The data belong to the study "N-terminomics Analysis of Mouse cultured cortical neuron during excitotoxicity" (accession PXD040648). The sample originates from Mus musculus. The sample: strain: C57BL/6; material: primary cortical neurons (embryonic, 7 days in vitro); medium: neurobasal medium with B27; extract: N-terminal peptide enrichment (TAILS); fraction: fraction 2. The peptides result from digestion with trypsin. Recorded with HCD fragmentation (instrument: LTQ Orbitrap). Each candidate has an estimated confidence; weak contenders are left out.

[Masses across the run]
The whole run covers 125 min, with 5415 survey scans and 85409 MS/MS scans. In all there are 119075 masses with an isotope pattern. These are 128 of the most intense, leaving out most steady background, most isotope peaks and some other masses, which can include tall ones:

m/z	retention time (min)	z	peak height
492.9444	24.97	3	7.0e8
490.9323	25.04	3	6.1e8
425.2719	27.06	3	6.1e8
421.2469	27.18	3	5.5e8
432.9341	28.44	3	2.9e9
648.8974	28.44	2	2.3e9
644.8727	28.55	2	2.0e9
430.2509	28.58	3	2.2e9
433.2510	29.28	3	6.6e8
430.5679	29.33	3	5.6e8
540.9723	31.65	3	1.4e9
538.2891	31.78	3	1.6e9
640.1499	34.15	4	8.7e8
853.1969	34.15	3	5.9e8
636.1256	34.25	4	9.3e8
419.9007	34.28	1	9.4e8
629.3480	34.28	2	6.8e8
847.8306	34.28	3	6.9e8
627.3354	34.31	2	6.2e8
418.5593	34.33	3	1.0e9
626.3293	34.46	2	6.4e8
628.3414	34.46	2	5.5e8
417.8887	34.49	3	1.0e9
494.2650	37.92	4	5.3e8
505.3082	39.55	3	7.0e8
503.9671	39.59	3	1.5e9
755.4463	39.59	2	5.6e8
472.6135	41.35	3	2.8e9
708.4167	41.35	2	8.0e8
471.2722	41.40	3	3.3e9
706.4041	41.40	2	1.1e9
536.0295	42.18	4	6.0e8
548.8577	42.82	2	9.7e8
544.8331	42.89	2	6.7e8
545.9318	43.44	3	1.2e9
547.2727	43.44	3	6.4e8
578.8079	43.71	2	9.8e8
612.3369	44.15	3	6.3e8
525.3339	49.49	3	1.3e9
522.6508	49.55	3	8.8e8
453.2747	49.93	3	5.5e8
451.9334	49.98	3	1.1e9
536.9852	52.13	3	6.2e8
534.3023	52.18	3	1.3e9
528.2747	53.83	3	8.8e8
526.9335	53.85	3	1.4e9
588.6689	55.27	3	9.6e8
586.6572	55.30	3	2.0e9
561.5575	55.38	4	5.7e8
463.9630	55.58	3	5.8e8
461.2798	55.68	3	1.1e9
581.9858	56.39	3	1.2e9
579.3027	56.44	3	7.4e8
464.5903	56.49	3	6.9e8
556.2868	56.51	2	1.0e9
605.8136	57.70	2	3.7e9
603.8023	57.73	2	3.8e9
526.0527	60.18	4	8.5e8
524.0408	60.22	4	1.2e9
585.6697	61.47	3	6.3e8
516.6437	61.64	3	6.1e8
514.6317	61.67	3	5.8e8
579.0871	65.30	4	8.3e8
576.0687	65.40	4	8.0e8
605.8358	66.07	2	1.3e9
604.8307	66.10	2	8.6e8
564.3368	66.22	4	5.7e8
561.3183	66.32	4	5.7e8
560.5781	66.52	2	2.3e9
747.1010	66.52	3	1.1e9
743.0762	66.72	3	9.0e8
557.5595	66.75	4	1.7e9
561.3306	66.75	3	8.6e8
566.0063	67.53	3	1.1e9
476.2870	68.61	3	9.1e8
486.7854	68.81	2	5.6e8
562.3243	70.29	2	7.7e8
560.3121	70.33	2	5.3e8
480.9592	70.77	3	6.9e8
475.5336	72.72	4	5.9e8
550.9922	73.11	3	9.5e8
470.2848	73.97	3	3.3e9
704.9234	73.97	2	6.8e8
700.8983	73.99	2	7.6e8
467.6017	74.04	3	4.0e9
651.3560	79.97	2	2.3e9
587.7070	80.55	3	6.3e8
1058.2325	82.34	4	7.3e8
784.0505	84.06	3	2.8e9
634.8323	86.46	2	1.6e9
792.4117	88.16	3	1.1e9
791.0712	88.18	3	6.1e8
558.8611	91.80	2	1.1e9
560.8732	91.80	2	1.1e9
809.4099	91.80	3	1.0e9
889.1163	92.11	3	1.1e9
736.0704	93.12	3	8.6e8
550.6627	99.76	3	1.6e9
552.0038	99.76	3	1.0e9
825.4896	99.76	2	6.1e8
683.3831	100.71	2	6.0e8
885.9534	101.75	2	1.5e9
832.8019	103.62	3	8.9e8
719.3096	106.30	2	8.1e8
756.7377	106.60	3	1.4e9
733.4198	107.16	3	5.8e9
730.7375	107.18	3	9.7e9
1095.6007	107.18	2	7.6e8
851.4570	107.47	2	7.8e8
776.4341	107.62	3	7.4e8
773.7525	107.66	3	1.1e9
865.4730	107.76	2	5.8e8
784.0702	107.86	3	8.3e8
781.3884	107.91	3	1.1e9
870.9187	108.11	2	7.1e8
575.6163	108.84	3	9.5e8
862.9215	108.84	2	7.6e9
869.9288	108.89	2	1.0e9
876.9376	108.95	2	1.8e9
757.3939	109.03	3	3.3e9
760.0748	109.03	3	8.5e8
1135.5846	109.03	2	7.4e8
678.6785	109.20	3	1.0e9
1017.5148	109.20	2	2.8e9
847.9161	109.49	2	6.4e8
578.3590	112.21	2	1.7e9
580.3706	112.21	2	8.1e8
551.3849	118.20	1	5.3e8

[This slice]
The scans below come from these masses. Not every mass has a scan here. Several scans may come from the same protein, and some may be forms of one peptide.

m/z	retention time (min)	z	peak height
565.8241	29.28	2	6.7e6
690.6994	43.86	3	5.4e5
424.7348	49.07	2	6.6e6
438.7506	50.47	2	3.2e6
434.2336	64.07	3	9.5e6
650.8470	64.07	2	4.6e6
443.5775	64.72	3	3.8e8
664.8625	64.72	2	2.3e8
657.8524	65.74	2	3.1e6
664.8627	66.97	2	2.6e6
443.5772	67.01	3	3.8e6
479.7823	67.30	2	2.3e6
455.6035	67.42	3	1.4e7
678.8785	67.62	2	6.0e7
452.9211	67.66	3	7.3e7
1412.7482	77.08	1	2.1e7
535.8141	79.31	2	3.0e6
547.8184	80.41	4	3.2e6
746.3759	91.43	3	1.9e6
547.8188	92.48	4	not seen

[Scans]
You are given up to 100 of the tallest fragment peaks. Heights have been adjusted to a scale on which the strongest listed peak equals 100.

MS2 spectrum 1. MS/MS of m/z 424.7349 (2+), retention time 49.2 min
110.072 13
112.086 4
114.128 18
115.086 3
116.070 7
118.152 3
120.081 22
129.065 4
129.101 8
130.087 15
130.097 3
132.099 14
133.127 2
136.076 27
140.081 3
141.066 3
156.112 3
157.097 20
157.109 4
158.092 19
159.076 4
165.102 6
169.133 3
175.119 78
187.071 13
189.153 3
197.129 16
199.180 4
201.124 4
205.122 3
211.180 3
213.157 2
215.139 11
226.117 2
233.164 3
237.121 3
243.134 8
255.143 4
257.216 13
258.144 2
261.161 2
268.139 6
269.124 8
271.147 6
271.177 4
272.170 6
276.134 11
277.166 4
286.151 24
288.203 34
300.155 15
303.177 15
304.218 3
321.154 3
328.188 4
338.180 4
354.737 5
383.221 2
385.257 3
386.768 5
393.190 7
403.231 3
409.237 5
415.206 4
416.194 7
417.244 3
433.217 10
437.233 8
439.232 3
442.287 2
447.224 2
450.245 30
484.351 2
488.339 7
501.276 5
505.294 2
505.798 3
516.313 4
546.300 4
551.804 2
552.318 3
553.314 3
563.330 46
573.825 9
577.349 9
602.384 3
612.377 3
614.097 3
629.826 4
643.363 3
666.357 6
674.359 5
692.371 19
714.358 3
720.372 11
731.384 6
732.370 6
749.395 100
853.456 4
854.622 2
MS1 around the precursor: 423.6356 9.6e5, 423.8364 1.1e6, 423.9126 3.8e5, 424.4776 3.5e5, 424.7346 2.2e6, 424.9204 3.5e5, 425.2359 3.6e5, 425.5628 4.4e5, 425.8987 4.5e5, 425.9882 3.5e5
Putative peptide: VGELFQR
P(correct): 0.99
Not ruled out: none found
Protein: Alpha-internexin (Ina, P46660)
Peaks accounted for: 175.119 = y1, 303.177 = y2, 450.245 = y3, 563.330 = y4, 692.371 = y5, 749.395 = y6, 157.097 = b2, 157.109 = y1-H2O, 158.092 = y1-NH3, 286.151 = y2-NH3, 433.217 = y3-NH3, 338.180 = y5-NH3(2+), 731.384 = y6-H2O, 732.370 = y6-NH3, 129.101 = a2, 258.144 = a3, 159.076 = int(GE-CO), 187.071 = int(GE), 215.139 = int(EL-CO), 233.164 = int(LF-CO), 243.134 = int(EL), 261.161 = int(LF), 276.134 = int(FQ), 300.155 = int(GEL), 447.224 = int(GELF), 112.086 = imm(R-NH3), 120.081 = imm(F)

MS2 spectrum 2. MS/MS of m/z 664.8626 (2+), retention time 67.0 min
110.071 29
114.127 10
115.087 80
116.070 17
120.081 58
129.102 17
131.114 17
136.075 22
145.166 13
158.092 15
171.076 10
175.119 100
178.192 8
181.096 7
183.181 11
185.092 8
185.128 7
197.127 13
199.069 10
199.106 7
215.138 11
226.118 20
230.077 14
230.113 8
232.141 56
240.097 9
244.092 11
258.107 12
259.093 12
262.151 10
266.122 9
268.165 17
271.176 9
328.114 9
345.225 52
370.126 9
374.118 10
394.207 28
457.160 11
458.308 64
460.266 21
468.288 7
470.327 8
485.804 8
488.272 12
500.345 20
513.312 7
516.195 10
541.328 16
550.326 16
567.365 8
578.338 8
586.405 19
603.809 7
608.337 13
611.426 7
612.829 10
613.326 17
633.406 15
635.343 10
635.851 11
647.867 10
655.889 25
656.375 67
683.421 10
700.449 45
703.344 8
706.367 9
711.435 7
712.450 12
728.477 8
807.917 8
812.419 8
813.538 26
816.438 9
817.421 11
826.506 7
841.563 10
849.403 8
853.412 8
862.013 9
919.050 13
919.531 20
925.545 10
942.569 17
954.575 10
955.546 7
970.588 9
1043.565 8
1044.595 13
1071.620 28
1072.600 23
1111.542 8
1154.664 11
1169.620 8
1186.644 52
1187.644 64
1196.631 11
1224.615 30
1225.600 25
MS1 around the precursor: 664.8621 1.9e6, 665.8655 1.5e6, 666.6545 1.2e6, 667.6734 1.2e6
Putative peptide: no reliable match

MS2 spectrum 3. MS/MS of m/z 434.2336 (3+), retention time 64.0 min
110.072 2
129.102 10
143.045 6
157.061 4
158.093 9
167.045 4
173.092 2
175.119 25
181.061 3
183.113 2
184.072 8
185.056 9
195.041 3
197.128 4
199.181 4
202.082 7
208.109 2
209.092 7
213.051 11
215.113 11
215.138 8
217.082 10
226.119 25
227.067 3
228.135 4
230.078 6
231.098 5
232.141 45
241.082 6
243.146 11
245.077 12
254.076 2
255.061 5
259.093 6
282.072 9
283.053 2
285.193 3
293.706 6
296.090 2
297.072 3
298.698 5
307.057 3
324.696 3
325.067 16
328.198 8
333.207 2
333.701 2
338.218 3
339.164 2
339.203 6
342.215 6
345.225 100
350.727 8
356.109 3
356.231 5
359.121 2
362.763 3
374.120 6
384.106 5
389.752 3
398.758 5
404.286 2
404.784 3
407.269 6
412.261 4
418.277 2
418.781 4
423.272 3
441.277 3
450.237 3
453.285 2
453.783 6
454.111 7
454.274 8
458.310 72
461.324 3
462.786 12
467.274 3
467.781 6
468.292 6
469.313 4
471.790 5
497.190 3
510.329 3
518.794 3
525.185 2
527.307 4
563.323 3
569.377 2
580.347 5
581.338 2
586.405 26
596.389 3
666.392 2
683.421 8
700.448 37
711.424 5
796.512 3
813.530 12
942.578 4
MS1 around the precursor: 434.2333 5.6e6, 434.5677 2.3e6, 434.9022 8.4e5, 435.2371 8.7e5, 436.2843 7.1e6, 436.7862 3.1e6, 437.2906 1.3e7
Putative peptide: NDEELNKLLGR
P(correct): 0.99
Not ruled out: none found
Protein: Histone H2A type 1-B (H2ac4, C0HKE1) (or a close relative)
Peaks accounted for: 175.119 = y1, 232.141 = y2, 345.225 = y3, 458.310 = y4, 586.405 = y5, 293.706 = y5(2+), 700.448 = y6, 350.727 = y6(2+), 813.530 = y7, 407.269 = y7(2+), 942.578 = y8, 471.790 = y8(2+), 230.078 = b2, 359.121 = b3, 158.093 = y1-NH3, 215.113 = y2-NH3, 328.198 = y3-NH3, 569.377 = y5-NH3, 285.193 = y5-NH3(2+), 683.421 = y6-NH3, 342.215 = y6-NH3(2+), 796.512 = y7-NH3, 398.758 = y7-NH3(2+), 462.786 = y8-H2O(2+), 527.307 = y9-H2O(2+), 213.051 = b2-NH3, 202.082 = a2, 217.082 = int(DE-CO), 227.067 = int(DE-H2O), 228.135 = int(LN), 231.098 = int(EE-CO), 241.082 = int(EE-H2O), 243.146 = int(NK), 245.077 = int(DE), 259.093 = int(EE), 356.109 = int(DEE-H2O), 356.231 = int(LNK), 374.120 = int(DEE), 469.313 = int(LNKL)

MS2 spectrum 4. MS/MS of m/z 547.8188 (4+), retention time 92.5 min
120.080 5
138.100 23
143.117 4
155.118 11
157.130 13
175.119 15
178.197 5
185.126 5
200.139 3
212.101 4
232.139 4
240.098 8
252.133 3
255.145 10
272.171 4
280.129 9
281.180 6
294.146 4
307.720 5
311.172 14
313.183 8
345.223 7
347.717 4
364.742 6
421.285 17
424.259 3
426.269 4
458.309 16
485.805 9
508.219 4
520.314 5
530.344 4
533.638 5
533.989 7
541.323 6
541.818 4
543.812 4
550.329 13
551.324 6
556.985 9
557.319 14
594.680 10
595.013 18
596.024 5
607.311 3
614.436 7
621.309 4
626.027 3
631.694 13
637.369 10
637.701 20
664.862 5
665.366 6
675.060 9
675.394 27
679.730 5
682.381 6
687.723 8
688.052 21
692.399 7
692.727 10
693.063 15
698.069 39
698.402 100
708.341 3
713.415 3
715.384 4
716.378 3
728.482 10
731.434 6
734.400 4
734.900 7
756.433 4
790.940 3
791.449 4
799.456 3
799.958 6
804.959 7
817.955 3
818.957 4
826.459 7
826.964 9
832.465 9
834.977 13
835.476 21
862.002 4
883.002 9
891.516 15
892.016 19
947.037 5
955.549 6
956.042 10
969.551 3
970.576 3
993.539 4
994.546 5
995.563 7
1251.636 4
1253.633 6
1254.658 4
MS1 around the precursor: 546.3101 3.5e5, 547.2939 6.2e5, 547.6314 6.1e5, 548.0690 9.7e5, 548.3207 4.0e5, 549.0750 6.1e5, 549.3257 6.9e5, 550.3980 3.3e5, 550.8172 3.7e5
Against scan 3, the neutral mass is about 887.57 Da heavier. Shared peaks include that scan's y1, y2, y3 and y4.
Putative peptide: [Dimethyl]-HLQLAIRNDEELNK[Dimethyl]LLGR
P(correct): 0.90
Not ruled out: none found
Protein: Histone H2A type 1-B (H2ac4, C0HKE1) (or a close relative)
Peaks accounted for: 175.119 = y1, 232.139 = y2, 345.223 = y3, 458.309 = y4, 614.436 = y5, 307.720 = y5(2+), 728.482 = y6, 364.742 = y6(2+), 421.285 = y7(2+), 485.805 = y8(2+), 550.329 = y9(2+), 664.862 = y11(2+), 799.456 = y13(2+), 834.977 = y14(2+), 556.985 = y14(3+), 891.516 = y15(2+), 594.680 = y15(3+), 955.549 = y16(2+), 637.369 = y16(3+), 675.060 = y17(3+), 541.323 = y9-H2O(2+), 541.818 = y9-NH3(2+), 734.400 = y12-NH3(2+), 790.940 = y13-NH3(2+), 826.459 = y14-NH3(2+), 883.002 = y15-NH3(2+), 947.037 = y16-NH3(2+), 426.269 = int(LQLA), 557.319 = y14(3+) isotope, 595.013 = y15(3+) isotope, 637.701 = y16(3+) isotope, 665.366 = y11(2+) isotope, 734.900 = y12-NH3(2+) isotope, 799.958 = y13(2+) isotope, 826.964 = y14-NH3(2+) isotope, 835.476 = y14(2+) isotope, 892.016 = y15(2+) isotope, 956.042 = y16(2+) isotope

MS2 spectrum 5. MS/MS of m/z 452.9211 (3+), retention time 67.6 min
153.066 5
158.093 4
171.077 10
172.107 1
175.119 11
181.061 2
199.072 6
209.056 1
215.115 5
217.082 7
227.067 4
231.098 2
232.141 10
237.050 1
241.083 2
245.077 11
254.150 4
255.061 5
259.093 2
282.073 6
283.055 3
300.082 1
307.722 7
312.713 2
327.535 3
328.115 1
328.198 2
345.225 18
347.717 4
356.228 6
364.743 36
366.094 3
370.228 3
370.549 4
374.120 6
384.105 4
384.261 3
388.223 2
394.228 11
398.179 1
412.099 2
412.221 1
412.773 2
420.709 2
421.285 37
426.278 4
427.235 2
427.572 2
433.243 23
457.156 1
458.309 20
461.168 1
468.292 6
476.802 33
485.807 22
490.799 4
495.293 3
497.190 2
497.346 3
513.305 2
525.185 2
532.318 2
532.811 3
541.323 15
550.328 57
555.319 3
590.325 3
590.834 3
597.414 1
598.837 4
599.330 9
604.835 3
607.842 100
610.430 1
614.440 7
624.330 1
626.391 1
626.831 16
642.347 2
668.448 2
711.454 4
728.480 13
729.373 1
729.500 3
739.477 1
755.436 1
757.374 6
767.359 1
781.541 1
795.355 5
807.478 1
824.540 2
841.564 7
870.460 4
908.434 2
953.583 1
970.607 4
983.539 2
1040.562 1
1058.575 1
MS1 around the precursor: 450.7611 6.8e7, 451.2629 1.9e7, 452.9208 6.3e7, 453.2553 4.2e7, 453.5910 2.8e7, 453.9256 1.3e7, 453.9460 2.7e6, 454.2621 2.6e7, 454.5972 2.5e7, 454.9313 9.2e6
Against scan 3, the neutral mass is about 56.06 Da heavier. Shared peaks include scan 3's y1, y2, y3 and y4.
Putative peptide: [Dimethyl]-NDEELNK[Dimethyl]LLGR
P(correct): 0.90
Not ruled out: none found
Protein: Histone H2A type 1-B (H2ac4, C0HKE1) (or a close relative)
Peaks accounted for: 175.119 = y1, 232.141 = y2, 345.225 = y3, 458.309 = y4, 614.440 = y5, 307.722 = y5(2+), 728.480 = y6, 364.743 = y6(2+), 841.564 = y7, 421.285 = y7(2+), 970.607 = y8, 485.807 = y8(2+), 550.328 = y9(2+), 607.842 = y10(2+), 158.093 = y1-NH3, 215.115 = y2-NH3, 328.198 = y3-NH3, 597.414 = y5-NH3, 711.454 = y6-NH3, 356.228 = y6-NH3(2+), 824.540 = y7-NH3, 412.773 = y7-NH3(2+), 953.583 = y8-NH3, 476.802 = y8-H2O(2+), 541.323 = y9-H2O(2+), 598.837 = y10-H2O(2+), 599.330 = y10-NH3(2+), 241.083 = b2-NH3, 217.082 = int(DE-CO), 227.067 = int(DE-H2O), 231.098 = int(EE-CO), 245.077 = int(DE), 259.093 = int(EE), 374.120 = int(DEE), 384.261 = int(LNK[Dimethyl]), 497.346 = int(LNK[Dimethyl]L), 513.305 = int(ELNK[Dimethyl])

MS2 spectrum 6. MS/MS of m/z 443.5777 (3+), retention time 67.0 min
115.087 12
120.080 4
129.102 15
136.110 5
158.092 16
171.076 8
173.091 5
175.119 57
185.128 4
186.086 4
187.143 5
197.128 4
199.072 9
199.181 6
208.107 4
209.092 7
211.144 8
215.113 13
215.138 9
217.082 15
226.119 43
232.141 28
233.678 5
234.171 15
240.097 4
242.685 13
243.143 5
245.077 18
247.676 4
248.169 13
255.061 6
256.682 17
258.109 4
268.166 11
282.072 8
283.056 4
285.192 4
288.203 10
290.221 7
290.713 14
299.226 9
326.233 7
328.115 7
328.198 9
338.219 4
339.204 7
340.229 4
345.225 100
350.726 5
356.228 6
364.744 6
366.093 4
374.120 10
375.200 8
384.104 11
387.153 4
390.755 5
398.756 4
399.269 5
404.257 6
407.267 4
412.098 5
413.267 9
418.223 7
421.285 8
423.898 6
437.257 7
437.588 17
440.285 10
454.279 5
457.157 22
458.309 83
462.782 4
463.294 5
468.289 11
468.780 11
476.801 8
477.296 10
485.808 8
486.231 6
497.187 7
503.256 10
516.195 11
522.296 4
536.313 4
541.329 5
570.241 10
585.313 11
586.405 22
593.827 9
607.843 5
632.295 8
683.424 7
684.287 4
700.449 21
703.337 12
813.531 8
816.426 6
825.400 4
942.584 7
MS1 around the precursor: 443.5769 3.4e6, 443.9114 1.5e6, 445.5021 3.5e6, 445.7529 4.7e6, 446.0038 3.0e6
Putative peptide: unidentified

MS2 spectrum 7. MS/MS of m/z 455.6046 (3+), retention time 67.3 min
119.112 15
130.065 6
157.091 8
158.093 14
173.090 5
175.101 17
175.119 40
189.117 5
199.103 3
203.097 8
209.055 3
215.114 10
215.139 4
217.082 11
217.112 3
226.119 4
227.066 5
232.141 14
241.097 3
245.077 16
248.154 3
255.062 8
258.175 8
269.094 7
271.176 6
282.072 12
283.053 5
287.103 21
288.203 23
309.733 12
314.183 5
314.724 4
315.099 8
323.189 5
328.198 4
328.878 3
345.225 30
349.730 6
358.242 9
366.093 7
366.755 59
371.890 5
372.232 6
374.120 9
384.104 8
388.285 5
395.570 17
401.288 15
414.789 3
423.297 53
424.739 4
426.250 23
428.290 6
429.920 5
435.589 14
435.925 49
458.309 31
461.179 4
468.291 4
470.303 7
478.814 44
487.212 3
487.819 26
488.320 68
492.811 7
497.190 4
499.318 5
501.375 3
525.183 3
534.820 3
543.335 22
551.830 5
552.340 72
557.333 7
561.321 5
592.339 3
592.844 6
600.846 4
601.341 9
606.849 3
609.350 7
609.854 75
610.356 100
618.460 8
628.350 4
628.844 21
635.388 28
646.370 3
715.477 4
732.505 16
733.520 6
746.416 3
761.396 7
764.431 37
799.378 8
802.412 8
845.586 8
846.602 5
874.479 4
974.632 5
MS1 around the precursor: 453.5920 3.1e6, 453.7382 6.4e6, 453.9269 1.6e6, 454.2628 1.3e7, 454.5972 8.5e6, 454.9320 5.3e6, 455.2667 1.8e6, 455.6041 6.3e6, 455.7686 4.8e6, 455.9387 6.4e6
Relative to scan 3, the neutral mass is about 64.11 Da heavier. Shared peaks include scan 3's y1, y2, y3 and y4.
Putative peptide: [Dimethyl:2H(4)]-NDEELNK[Dimethyl:2H(4)]LLGR
P(correct): 0.90
Not ruled out: none found
Protein: Histone H2A type 1-B (H2ac4, C0HKE1) (or a close relative)
Peaks accounted for: 175.119 = y1, 232.141 = y2, 345.225 = y3, 458.309 = y4, 618.460 = y5, 309.733 = y5(2+), 732.505 = y6, 366.755 = y6(2+), 845.586 = y7, 423.297 = y7(2+), 974.632 = y8, 487.819 = y8(2+), 552.340 = y9(2+), 609.854 = y10(2+), 158.093 = y1-NH3, 215.114 = y2-NH3, 328.198 = y3-NH3, 715.477 = y6-NH3, 358.242 = y6-NH3(2+), 414.789 = y7-NH3(2+), 478.814 = y8-H2O(2+), 543.335 = y9-H2O(2+), 600.846 = y10-H2O(2+), 601.341 = y10-NH3(2+), 119.112 = a1, 217.082 = int(DE-CO), 227.066 = int(DE-H2O), 245.077 = int(DE), 374.120 = int(DEE), 388.285 = int(LNK[Dimethyl:2H(4)]), 610.356 = y10(2+) isotope

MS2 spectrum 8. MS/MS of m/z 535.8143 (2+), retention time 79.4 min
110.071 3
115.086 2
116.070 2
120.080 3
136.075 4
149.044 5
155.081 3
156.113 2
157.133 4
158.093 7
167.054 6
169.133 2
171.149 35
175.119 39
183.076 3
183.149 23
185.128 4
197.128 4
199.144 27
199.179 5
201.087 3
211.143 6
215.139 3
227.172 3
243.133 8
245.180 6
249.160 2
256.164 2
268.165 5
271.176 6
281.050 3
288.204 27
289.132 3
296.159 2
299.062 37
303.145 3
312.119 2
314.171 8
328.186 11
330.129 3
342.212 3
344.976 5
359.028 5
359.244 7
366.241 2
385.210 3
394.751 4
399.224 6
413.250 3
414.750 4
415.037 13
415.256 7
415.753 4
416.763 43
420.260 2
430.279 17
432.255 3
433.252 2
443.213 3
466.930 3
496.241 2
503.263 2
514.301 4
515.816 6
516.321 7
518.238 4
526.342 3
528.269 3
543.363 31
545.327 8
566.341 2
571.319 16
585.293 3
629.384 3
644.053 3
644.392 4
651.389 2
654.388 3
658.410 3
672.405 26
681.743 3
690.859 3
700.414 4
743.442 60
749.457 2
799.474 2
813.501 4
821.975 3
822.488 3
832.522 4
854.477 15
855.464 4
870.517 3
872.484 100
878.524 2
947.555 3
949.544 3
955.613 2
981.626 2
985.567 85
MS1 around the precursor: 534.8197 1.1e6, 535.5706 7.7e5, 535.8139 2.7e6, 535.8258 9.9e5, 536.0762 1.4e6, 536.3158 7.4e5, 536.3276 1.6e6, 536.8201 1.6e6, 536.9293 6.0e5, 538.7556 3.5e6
Putative peptide: unidentified

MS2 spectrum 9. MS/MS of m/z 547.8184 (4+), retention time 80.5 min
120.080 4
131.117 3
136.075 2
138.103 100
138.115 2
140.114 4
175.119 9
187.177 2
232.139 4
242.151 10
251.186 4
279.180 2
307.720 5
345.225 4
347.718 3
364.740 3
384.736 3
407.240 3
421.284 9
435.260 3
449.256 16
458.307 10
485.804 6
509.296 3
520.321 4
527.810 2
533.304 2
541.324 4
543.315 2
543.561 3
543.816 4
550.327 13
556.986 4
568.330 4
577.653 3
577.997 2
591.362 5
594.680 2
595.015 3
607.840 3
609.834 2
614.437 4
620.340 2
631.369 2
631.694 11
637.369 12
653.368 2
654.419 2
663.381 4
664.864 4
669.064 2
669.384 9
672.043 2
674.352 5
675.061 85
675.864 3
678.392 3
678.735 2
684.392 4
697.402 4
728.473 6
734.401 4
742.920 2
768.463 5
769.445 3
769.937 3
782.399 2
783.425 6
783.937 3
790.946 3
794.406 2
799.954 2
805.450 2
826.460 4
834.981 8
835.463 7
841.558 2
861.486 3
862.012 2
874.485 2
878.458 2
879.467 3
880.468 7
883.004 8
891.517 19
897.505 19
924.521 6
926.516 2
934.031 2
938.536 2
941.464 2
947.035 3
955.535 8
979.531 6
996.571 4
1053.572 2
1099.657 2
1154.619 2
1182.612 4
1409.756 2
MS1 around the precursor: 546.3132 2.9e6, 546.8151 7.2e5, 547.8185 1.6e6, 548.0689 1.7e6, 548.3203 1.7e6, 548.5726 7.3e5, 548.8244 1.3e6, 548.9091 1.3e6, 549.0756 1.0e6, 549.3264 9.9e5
The same precursor as scan 4, but 12 min earlier. Shared peaks include scan 4's y11(2+), y14(2+), y14(3+), y15(2+), y15(3+), y16(2+), y16(3+) and y17(3+).
Putative peptide: [Dimethyl]-HLQLAIRNDEELNK[Dimethyl]LLGR
P(correct): 0.90
Not ruled out: none found
Protein: Histone H2A type 1-B (H2ac4, C0HKE1) (or a close relative)
Peaks accounted for: 175.119 = y1, 232.139 = y2, 345.225 = y3, 458.307 = y4, 614.437 = y5, 307.720 = y5(2+), 728.473 = y6, 364.740 = y6(2+), 841.558 = y7, 421.284 = y7(2+), 485.804 = y8(2+), 1099.657 = y9, 550.327 = y9(2+), 607.840 = y10(2+), 664.864 = y11(2+), 742.920 = y12(2+), 533.304 = y13(3+), 834.981 = y14(2+), 556.986 = y14(3+), 891.517 = y15(2+), 594.680 = y15(3+), 955.535 = y16(2+), 637.369 = y16(3+), 675.061 = y17(3+), 279.180 = b2, 407.240 = b3, 520.321 = b4, 591.362 = b5, 609.834 = b10(2+), 674.352 = b11(2+), 577.653 = b14(3+), 672.043 = b17(3+), 541.324 = y9-H2O(2+), 734.401 = y12-NH3(2+), 790.946 = y13-NH3(2+), 826.460 = y14-NH3(2+), 883.004 = y15-NH3(2+), 947.035 = y16-NH3(2+), 138.103 = a1, 251.186 = a2, 543.315 = precursor-H2O(4+), 543.561 = precursor-NH3(4+), 242.151 = int(LQ), 543.816 = precursor-NH3(4+) isotope, 595.015 = y15(3+) isotope

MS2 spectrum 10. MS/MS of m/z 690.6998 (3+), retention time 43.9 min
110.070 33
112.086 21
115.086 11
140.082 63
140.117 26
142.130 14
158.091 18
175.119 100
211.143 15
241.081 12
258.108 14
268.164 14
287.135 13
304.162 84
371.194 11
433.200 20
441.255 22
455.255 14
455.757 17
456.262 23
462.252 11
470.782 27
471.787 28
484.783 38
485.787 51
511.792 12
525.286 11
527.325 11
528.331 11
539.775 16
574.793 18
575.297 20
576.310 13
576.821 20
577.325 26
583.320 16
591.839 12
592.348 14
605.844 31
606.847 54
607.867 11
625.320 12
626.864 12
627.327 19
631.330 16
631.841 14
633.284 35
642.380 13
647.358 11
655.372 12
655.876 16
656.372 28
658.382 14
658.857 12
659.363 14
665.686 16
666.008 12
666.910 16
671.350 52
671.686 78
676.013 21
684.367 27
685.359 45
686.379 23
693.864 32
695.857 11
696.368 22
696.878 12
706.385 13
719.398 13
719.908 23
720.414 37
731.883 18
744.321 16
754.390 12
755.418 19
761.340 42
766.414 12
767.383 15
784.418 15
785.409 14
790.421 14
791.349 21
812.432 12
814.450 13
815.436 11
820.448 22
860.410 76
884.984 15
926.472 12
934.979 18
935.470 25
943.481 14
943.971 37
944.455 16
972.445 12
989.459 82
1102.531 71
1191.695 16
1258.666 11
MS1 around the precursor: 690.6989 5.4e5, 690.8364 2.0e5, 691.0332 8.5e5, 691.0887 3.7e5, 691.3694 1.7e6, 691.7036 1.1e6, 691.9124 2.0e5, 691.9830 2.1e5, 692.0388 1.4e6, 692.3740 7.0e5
Putative peptide: R[Dimethyl]QEIEQK[Dimethyl]LEVQAEEER
P(correct): 0.85
Not ruled out: none found
Protein: Pinin (Pnn, O35691)
Peaks accounted for: 175.119 = y1, 304.162 = y2, 433.200 = y3, 633.284 = y5, 761.340 = y6, 860.410 = y7, 989.459 = y8, 1102.531 = y9, 1258.666 = y10, 693.864 = y11(2+), 943.481 = y15(2+), 684.367 = b5, 812.432 = b6, 484.783 = b7(2+), 605.844 = b9(2+), 655.372 = b10(2+), 719.398 = b11(2+), 158.091 = y1-NH3, 287.135 = y2-NH3, 744.321 = y6-NH3, 685.359 = y11-NH3(2+), 934.979 = y15-NH3(2+), 656.372 = a5, 371.194 = int(QEI), 112.086 = imm(R-NH3), 655.876 = b10(2+) isotope

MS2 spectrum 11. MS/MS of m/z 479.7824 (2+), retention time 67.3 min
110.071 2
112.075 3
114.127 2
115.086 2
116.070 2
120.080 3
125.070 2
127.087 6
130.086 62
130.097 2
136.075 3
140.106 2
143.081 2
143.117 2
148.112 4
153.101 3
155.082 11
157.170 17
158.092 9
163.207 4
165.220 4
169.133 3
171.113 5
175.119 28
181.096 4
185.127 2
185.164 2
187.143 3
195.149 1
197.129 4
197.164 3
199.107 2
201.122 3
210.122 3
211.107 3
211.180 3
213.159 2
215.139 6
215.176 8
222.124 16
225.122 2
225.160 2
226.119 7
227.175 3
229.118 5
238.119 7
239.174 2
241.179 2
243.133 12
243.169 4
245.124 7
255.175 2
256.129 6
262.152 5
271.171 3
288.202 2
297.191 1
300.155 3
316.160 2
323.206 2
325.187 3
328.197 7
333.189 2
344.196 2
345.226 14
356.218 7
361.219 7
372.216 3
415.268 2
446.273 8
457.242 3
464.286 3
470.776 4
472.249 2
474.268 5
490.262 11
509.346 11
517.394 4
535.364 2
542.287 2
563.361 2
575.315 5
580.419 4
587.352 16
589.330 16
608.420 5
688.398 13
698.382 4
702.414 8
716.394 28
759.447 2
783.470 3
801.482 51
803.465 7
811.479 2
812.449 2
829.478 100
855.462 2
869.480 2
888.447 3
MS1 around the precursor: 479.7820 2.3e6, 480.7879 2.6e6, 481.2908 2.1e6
Putative peptide: [Dimethyl]-TIEIEGLR
P(correct): 0.90
Not ruled out: none found
Protein: Alpha-internexin (Ina, P46660)
Peaks accounted for: 175.119 = y1, 288.202 = y2, 345.226 = y3, 474.268 = y4, 587.352 = y5, 716.394 = y6, 829.478 = y7, 130.086 = b1, 243.169 = b2, 372.216 = b3, 158.092 = y1-NH3, 328.197 = y3-NH3, 457.242 = y4-NH3, 698.382 = y6-H2O, 812.449 = y7-NH3, 225.160 = b2-H2O, 215.176 = a2, 470.776 = precursor-H2O(2+), 143.117 = int(GL-CO), 171.113 = int(GL), 215.139 = int(IE-CO), 225.122 = int(IE-H2O), 243.133 = int(IE), 300.155 = int(IEG), 356.218 = int(IEI)

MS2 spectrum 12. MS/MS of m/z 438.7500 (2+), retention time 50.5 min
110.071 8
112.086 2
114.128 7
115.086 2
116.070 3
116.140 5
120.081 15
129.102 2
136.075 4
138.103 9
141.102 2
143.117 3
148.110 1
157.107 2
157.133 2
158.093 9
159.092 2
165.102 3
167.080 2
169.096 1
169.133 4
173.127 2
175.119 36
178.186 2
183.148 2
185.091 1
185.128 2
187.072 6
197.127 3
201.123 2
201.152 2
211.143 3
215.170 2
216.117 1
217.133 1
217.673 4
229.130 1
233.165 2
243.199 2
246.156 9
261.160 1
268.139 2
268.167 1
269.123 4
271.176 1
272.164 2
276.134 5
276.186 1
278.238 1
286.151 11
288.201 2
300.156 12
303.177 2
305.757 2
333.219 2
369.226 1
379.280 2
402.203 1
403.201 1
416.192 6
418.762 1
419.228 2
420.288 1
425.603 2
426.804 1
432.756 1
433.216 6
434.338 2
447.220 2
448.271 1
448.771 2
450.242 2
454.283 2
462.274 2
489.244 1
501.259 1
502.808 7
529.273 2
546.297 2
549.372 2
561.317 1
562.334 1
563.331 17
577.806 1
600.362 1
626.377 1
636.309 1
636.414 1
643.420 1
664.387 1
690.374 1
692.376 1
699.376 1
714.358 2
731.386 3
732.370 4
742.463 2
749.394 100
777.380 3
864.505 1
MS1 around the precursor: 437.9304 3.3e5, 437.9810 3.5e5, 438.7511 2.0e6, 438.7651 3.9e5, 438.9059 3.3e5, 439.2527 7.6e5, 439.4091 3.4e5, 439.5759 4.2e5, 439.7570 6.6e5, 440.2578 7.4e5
Compared with scan 1, this peptide measures about 28.03 Da heavier. Shared peaks include that scan's y1, y2, y3, y4, y5 and y6. Moved by the same mass: scan 1's b2 to 185.128.
Putative peptide: [Dimethyl]-VGELFQR
P(correct): 0.90
Not ruled out: none found
Protein: Alpha-internexin (Ina, P46660)
Peaks accounted for: 175.119 = y1, 303.177 = y2, 450.242 = y3, 563.331 = y4, 692.376 = y5, 749.394 = y6, 185.128 = b2, 157.107 = y1-H2O, 158.093 = y1-NH3, 286.151 = y2-NH3, 433.216 = y3-NH3, 546.297 = y4-NH3, 731.386 = y6-H2O, 732.370 = y6-NH3, 157.133 = a2, 187.072 = int(GE), 233.165 = int(LF-CO), 261.160 = int(LF), 276.134 = int(FQ), 300.156 = int(GEL), 112.086 = imm(R-NH3), 120.081 = imm(F)

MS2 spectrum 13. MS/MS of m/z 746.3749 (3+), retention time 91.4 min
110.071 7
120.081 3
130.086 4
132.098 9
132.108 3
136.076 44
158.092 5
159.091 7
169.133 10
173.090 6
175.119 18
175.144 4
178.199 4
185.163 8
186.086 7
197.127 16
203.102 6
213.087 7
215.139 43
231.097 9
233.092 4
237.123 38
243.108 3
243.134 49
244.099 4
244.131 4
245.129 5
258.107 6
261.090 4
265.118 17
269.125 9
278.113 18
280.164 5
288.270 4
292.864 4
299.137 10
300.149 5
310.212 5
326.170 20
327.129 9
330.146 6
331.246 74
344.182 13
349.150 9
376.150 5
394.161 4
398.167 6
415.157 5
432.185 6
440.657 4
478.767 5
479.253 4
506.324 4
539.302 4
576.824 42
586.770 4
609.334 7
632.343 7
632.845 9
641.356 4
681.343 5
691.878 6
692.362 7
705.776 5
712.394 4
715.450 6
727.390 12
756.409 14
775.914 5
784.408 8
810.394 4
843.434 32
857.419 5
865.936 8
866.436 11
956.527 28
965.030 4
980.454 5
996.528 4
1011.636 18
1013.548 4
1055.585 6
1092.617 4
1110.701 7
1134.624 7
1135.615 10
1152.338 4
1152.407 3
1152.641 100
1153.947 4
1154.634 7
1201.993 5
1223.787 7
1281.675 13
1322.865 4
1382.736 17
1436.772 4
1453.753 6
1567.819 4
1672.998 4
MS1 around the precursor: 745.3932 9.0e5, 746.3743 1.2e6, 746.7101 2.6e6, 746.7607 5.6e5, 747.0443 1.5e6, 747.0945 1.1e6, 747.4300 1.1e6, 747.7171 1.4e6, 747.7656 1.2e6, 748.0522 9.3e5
Putative peptide: LETYYNATEPVISFYDK[Dimethyl]R
P(correct): 0.90
Not ruled out: none found
Protein: Adenylate kinase isoenzyme 1 (Ak1, Q9R0Y5)
Peaks accounted for: 175.119 = y1, 331.246 = y2, 609.334 = y4, 756.409 = y5, 843.434 = y6, 956.527 = y7, 478.767 = y7(2+), 1055.585 = y8, 1152.641 = y9, 576.824 = y9(2+), 1281.675 = y10, 641.356 = y10(2+), 1382.736 = y11, 691.878 = y11(2+), 1453.753 = y12, 727.390 = y12(2+), 1567.819 = y13, 784.408 = y13(2+), 865.936 = y14(2+), 243.134 = b2, 344.182 = b3, 158.092 = y1-NH3, 1134.624 = y9-H2O, 1135.615 = y9-NH3, 632.343 = y10-H2O(2+), 857.419 = y14-NH3(2+), 326.170 = b3-H2O, 215.139 = a2, 169.133 = int(PV-CO), 173.090 = int(AT), 186.086 = int(NA), 197.127 = int(PV), 203.102 = int(ET-CO), 213.087 = int(ET-H2O), 231.097 = int(ET), 237.123 = int(TY-CO), 265.118 = int(TY), 278.113 = int(YN), 310.212 = int(PVI), 349.150 = int(YNA), 376.150 = int(ETY-H2O), 394.161 = int(ETY), 120.081 = imm(F), 136.076 = imm(Y), 632.845 = y10-H2O(2+) isotope, 866.436 = y14(2+) isotope

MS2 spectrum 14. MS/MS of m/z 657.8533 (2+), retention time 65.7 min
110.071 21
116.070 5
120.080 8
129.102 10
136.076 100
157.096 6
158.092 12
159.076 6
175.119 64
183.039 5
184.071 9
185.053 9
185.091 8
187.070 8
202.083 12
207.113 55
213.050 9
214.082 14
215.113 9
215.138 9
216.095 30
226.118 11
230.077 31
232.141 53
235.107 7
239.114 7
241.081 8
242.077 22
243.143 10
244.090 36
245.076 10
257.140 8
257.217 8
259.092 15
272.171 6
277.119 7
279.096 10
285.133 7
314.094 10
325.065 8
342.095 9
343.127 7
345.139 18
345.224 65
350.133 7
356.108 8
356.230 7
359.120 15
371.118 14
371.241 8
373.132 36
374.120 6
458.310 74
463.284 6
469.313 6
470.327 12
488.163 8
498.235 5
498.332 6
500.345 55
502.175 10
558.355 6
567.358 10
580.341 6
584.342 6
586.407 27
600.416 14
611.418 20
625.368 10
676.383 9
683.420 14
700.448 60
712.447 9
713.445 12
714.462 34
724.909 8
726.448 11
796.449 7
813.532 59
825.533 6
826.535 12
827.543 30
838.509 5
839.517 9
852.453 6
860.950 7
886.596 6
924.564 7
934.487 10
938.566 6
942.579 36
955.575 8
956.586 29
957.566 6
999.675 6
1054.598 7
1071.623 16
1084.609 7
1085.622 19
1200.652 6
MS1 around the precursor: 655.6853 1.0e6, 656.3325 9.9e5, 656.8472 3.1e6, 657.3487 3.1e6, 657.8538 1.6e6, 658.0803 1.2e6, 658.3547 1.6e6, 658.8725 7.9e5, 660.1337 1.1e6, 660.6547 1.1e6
Putative peptide: unknown

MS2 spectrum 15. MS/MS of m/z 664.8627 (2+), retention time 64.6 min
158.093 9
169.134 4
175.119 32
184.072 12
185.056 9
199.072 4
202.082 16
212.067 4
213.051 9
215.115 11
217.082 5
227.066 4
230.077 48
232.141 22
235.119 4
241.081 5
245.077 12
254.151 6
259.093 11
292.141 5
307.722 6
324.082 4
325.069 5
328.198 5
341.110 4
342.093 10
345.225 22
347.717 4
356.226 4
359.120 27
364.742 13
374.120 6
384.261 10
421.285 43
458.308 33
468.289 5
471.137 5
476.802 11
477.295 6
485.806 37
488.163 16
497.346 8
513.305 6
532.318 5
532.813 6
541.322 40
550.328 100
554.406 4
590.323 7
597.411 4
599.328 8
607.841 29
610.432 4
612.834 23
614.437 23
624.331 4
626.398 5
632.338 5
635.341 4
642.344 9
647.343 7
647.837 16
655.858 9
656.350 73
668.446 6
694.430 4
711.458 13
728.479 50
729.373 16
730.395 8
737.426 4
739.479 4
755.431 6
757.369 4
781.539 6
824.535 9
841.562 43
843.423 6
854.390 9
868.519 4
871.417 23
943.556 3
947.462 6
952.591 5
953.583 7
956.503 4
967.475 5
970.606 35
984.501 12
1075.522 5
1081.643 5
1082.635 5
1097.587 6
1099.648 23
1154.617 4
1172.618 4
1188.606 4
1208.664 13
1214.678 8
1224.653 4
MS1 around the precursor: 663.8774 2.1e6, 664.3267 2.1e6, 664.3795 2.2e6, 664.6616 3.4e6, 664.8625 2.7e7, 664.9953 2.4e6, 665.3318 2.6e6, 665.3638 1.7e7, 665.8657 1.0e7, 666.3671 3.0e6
Against scan 5, the neutral mass is about 28.03 Da lighter. Shared peaks include scan 5's y6, y6(2+), y7, y7(2+), y8, y8(2+), y9(2+) and y10(2+).
Putative peptide: NDEELNK[Dimethyl]LLGR
P(correct): 0.90
Not ruled out: none found
Protein: Histone H2A type 1-B (H2ac4, C0HKE1) (or a close relative)
Peaks accounted for: 175.119 = y1, 232.141 = y2, 345.225 = y3, 458.308 = y4, 614.437 = y5, 307.722 = y5(2+), 728.479 = y6, 364.742 = y6(2+), 841.562 = y7, 421.285 = y7(2+), 970.606 = y8, 485.806 = y8(2+), 1099.648 = y9, 550.328 = y9(2+), 1214.678 = y10, 607.841 = y10(2+), 230.077 = b2, 359.120 = b3, 488.163 = b4, 871.417 = b7, 984.501 = b8, 1097.587 = b9, 1154.617 = b10, 158.093 = y1-NH3, 215.115 = y2-NH3, 328.198 = y3-NH3, 597.411 = y5-NH3, 711.458 = y6-NH3, 356.226 = y6-NH3(2+), 824.535 = y7-NH3, 952.591 = y8-H2O, 953.583 = y8-NH3, 476.802 = y8-H2O(2+), 477.295 = y8-NH3(2+), 1081.643 = y9-H2O, 541.322 = y9-H2O(2+), 599.328 = y10-NH3(2+), 212.067 = b2-H2O, 213.051 = b2-NH3, 341.110 = b3-H2O, 342.093 = b3-NH3, 471.137 = b4-NH3, 854.390 = b7-NH3, 967.475 = b8-NH3, 202.082 = a2, 843.423 = a7, 956.503 = a8, 655.858 = precursor-H2O(2+), 656.350 = precursor-NH3(2+), 217.082 = int(DE-CO), 227.066 = int(DE-H2O), 241.081 = int(EE-H2O), 245.077 = int(DE), 259.093 = int(EE), 374.120 = int(DEE), 384.261 = int(LNK[Dimethyl]), 497.346 = int(LNK[Dimethyl]L), 513.305 = int(ELNK[Dimethyl])

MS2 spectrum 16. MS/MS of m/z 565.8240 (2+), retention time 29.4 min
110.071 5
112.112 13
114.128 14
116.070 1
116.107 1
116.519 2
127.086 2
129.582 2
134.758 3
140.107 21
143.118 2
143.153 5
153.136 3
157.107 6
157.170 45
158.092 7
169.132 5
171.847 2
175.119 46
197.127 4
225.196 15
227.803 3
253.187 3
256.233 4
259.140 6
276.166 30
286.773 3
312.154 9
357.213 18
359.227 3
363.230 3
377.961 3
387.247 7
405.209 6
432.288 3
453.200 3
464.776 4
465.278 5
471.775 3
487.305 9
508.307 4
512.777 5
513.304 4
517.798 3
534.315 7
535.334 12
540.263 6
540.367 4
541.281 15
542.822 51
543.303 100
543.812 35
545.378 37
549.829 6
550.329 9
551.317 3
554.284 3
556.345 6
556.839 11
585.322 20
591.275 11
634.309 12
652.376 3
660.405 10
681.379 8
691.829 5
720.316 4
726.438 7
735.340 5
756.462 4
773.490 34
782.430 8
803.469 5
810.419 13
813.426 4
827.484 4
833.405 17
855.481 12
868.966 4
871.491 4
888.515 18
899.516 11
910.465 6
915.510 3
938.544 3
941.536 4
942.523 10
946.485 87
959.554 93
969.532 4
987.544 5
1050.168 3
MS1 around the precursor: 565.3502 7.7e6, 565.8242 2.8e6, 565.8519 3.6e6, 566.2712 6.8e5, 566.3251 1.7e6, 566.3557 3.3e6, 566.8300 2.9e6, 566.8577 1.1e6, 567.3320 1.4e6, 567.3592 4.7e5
Putative peptide: [Dimethyl]-K[Dimethyl]LLEGEETR
P(correct): 0.90
Not ruled out: none found
Protein: Alpha-internexin (Ina, P46660) (or a close relative)
Peaks accounted for: 175.119 = y1, 276.166 = y2, 405.209 = y3, 591.275 = y5, 720.316 = y6, 833.405 = y7, 946.485 = y8, 726.438 = b6, 855.481 = b7, 157.107 = y1-H2O, 158.092 = y1-NH3, 259.140 = y2-NH3, 157.170 = a1, 827.484 = a7

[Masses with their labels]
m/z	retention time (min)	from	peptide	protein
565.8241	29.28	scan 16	[Dimethyl]-K[Dimethyl]LLEGEETR	Ina (or a close relative)
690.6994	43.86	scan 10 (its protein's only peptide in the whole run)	R[Dimethyl]QEIEQK[Dimethyl]LEVQAEEER	Pnn (rests on one peptide)
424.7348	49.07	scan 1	VGELFQR	Ina
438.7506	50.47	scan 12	[Dimethyl]-VGELFQR	Ina
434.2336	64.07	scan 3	NDEELNKLLGR	H2ac4 (or a close relative)
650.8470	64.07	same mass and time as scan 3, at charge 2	NDEELNKLLGR	H2ac4 (or a close relative)
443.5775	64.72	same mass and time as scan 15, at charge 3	NDEELNK[Dimethyl]LLGR	H2ac4 (or a close relative)
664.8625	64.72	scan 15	NDEELNK[Dimethyl]LLGR	H2ac4 (or a close relative)
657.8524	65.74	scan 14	unlabelled	-
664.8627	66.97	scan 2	unlabelled	-
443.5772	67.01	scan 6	unlabelled	-
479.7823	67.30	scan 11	[Dimethyl]-TIEIEGLR	Ina
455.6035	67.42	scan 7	[Dimethyl:2H(4)]-NDEELNK[Dimethyl:2H(4)]LLGR	H2ac4 (or a close relative)
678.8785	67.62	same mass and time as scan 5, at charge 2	[Dimethyl]-NDEELNK[Dimethyl]LLGR	H2ac4 (or a close relative)
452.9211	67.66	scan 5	[Dimethyl]-NDEELNK[Dimethyl]LLGR	H2ac4 (or a close relative)
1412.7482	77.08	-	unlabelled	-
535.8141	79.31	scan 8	unlabelled	-
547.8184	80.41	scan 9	[Dimethyl]-HLQLAIRNDEELNK[Dimethyl]LLGR	H2ac4 (or a close relative)
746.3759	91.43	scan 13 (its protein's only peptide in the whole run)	LETYYNATEPVISFYDK[Dimethyl]R	Ak1 (rests on one peptide)
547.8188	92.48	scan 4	[Dimethyl]-HLQLAIRNDEELNK[Dimethyl]LLGR	H2ac4 (or a close relative)

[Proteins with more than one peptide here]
- Scans 1, 11, 12 and 16: 3 peptides of Alpha-internexin (Ina, P46660). These scans cover residues 139-145, 323-330 and 398-406 of its 501 residues. 1 of the peptides could also come from a close relative.
- Scans 3, 4, 5, 7, 9 and 15: 2 peptides of Histone H2A type 1-B (H2ac4, C0HKE1). These scans cover residues 83-100 of its 130 residues. Each could also come from a close relative.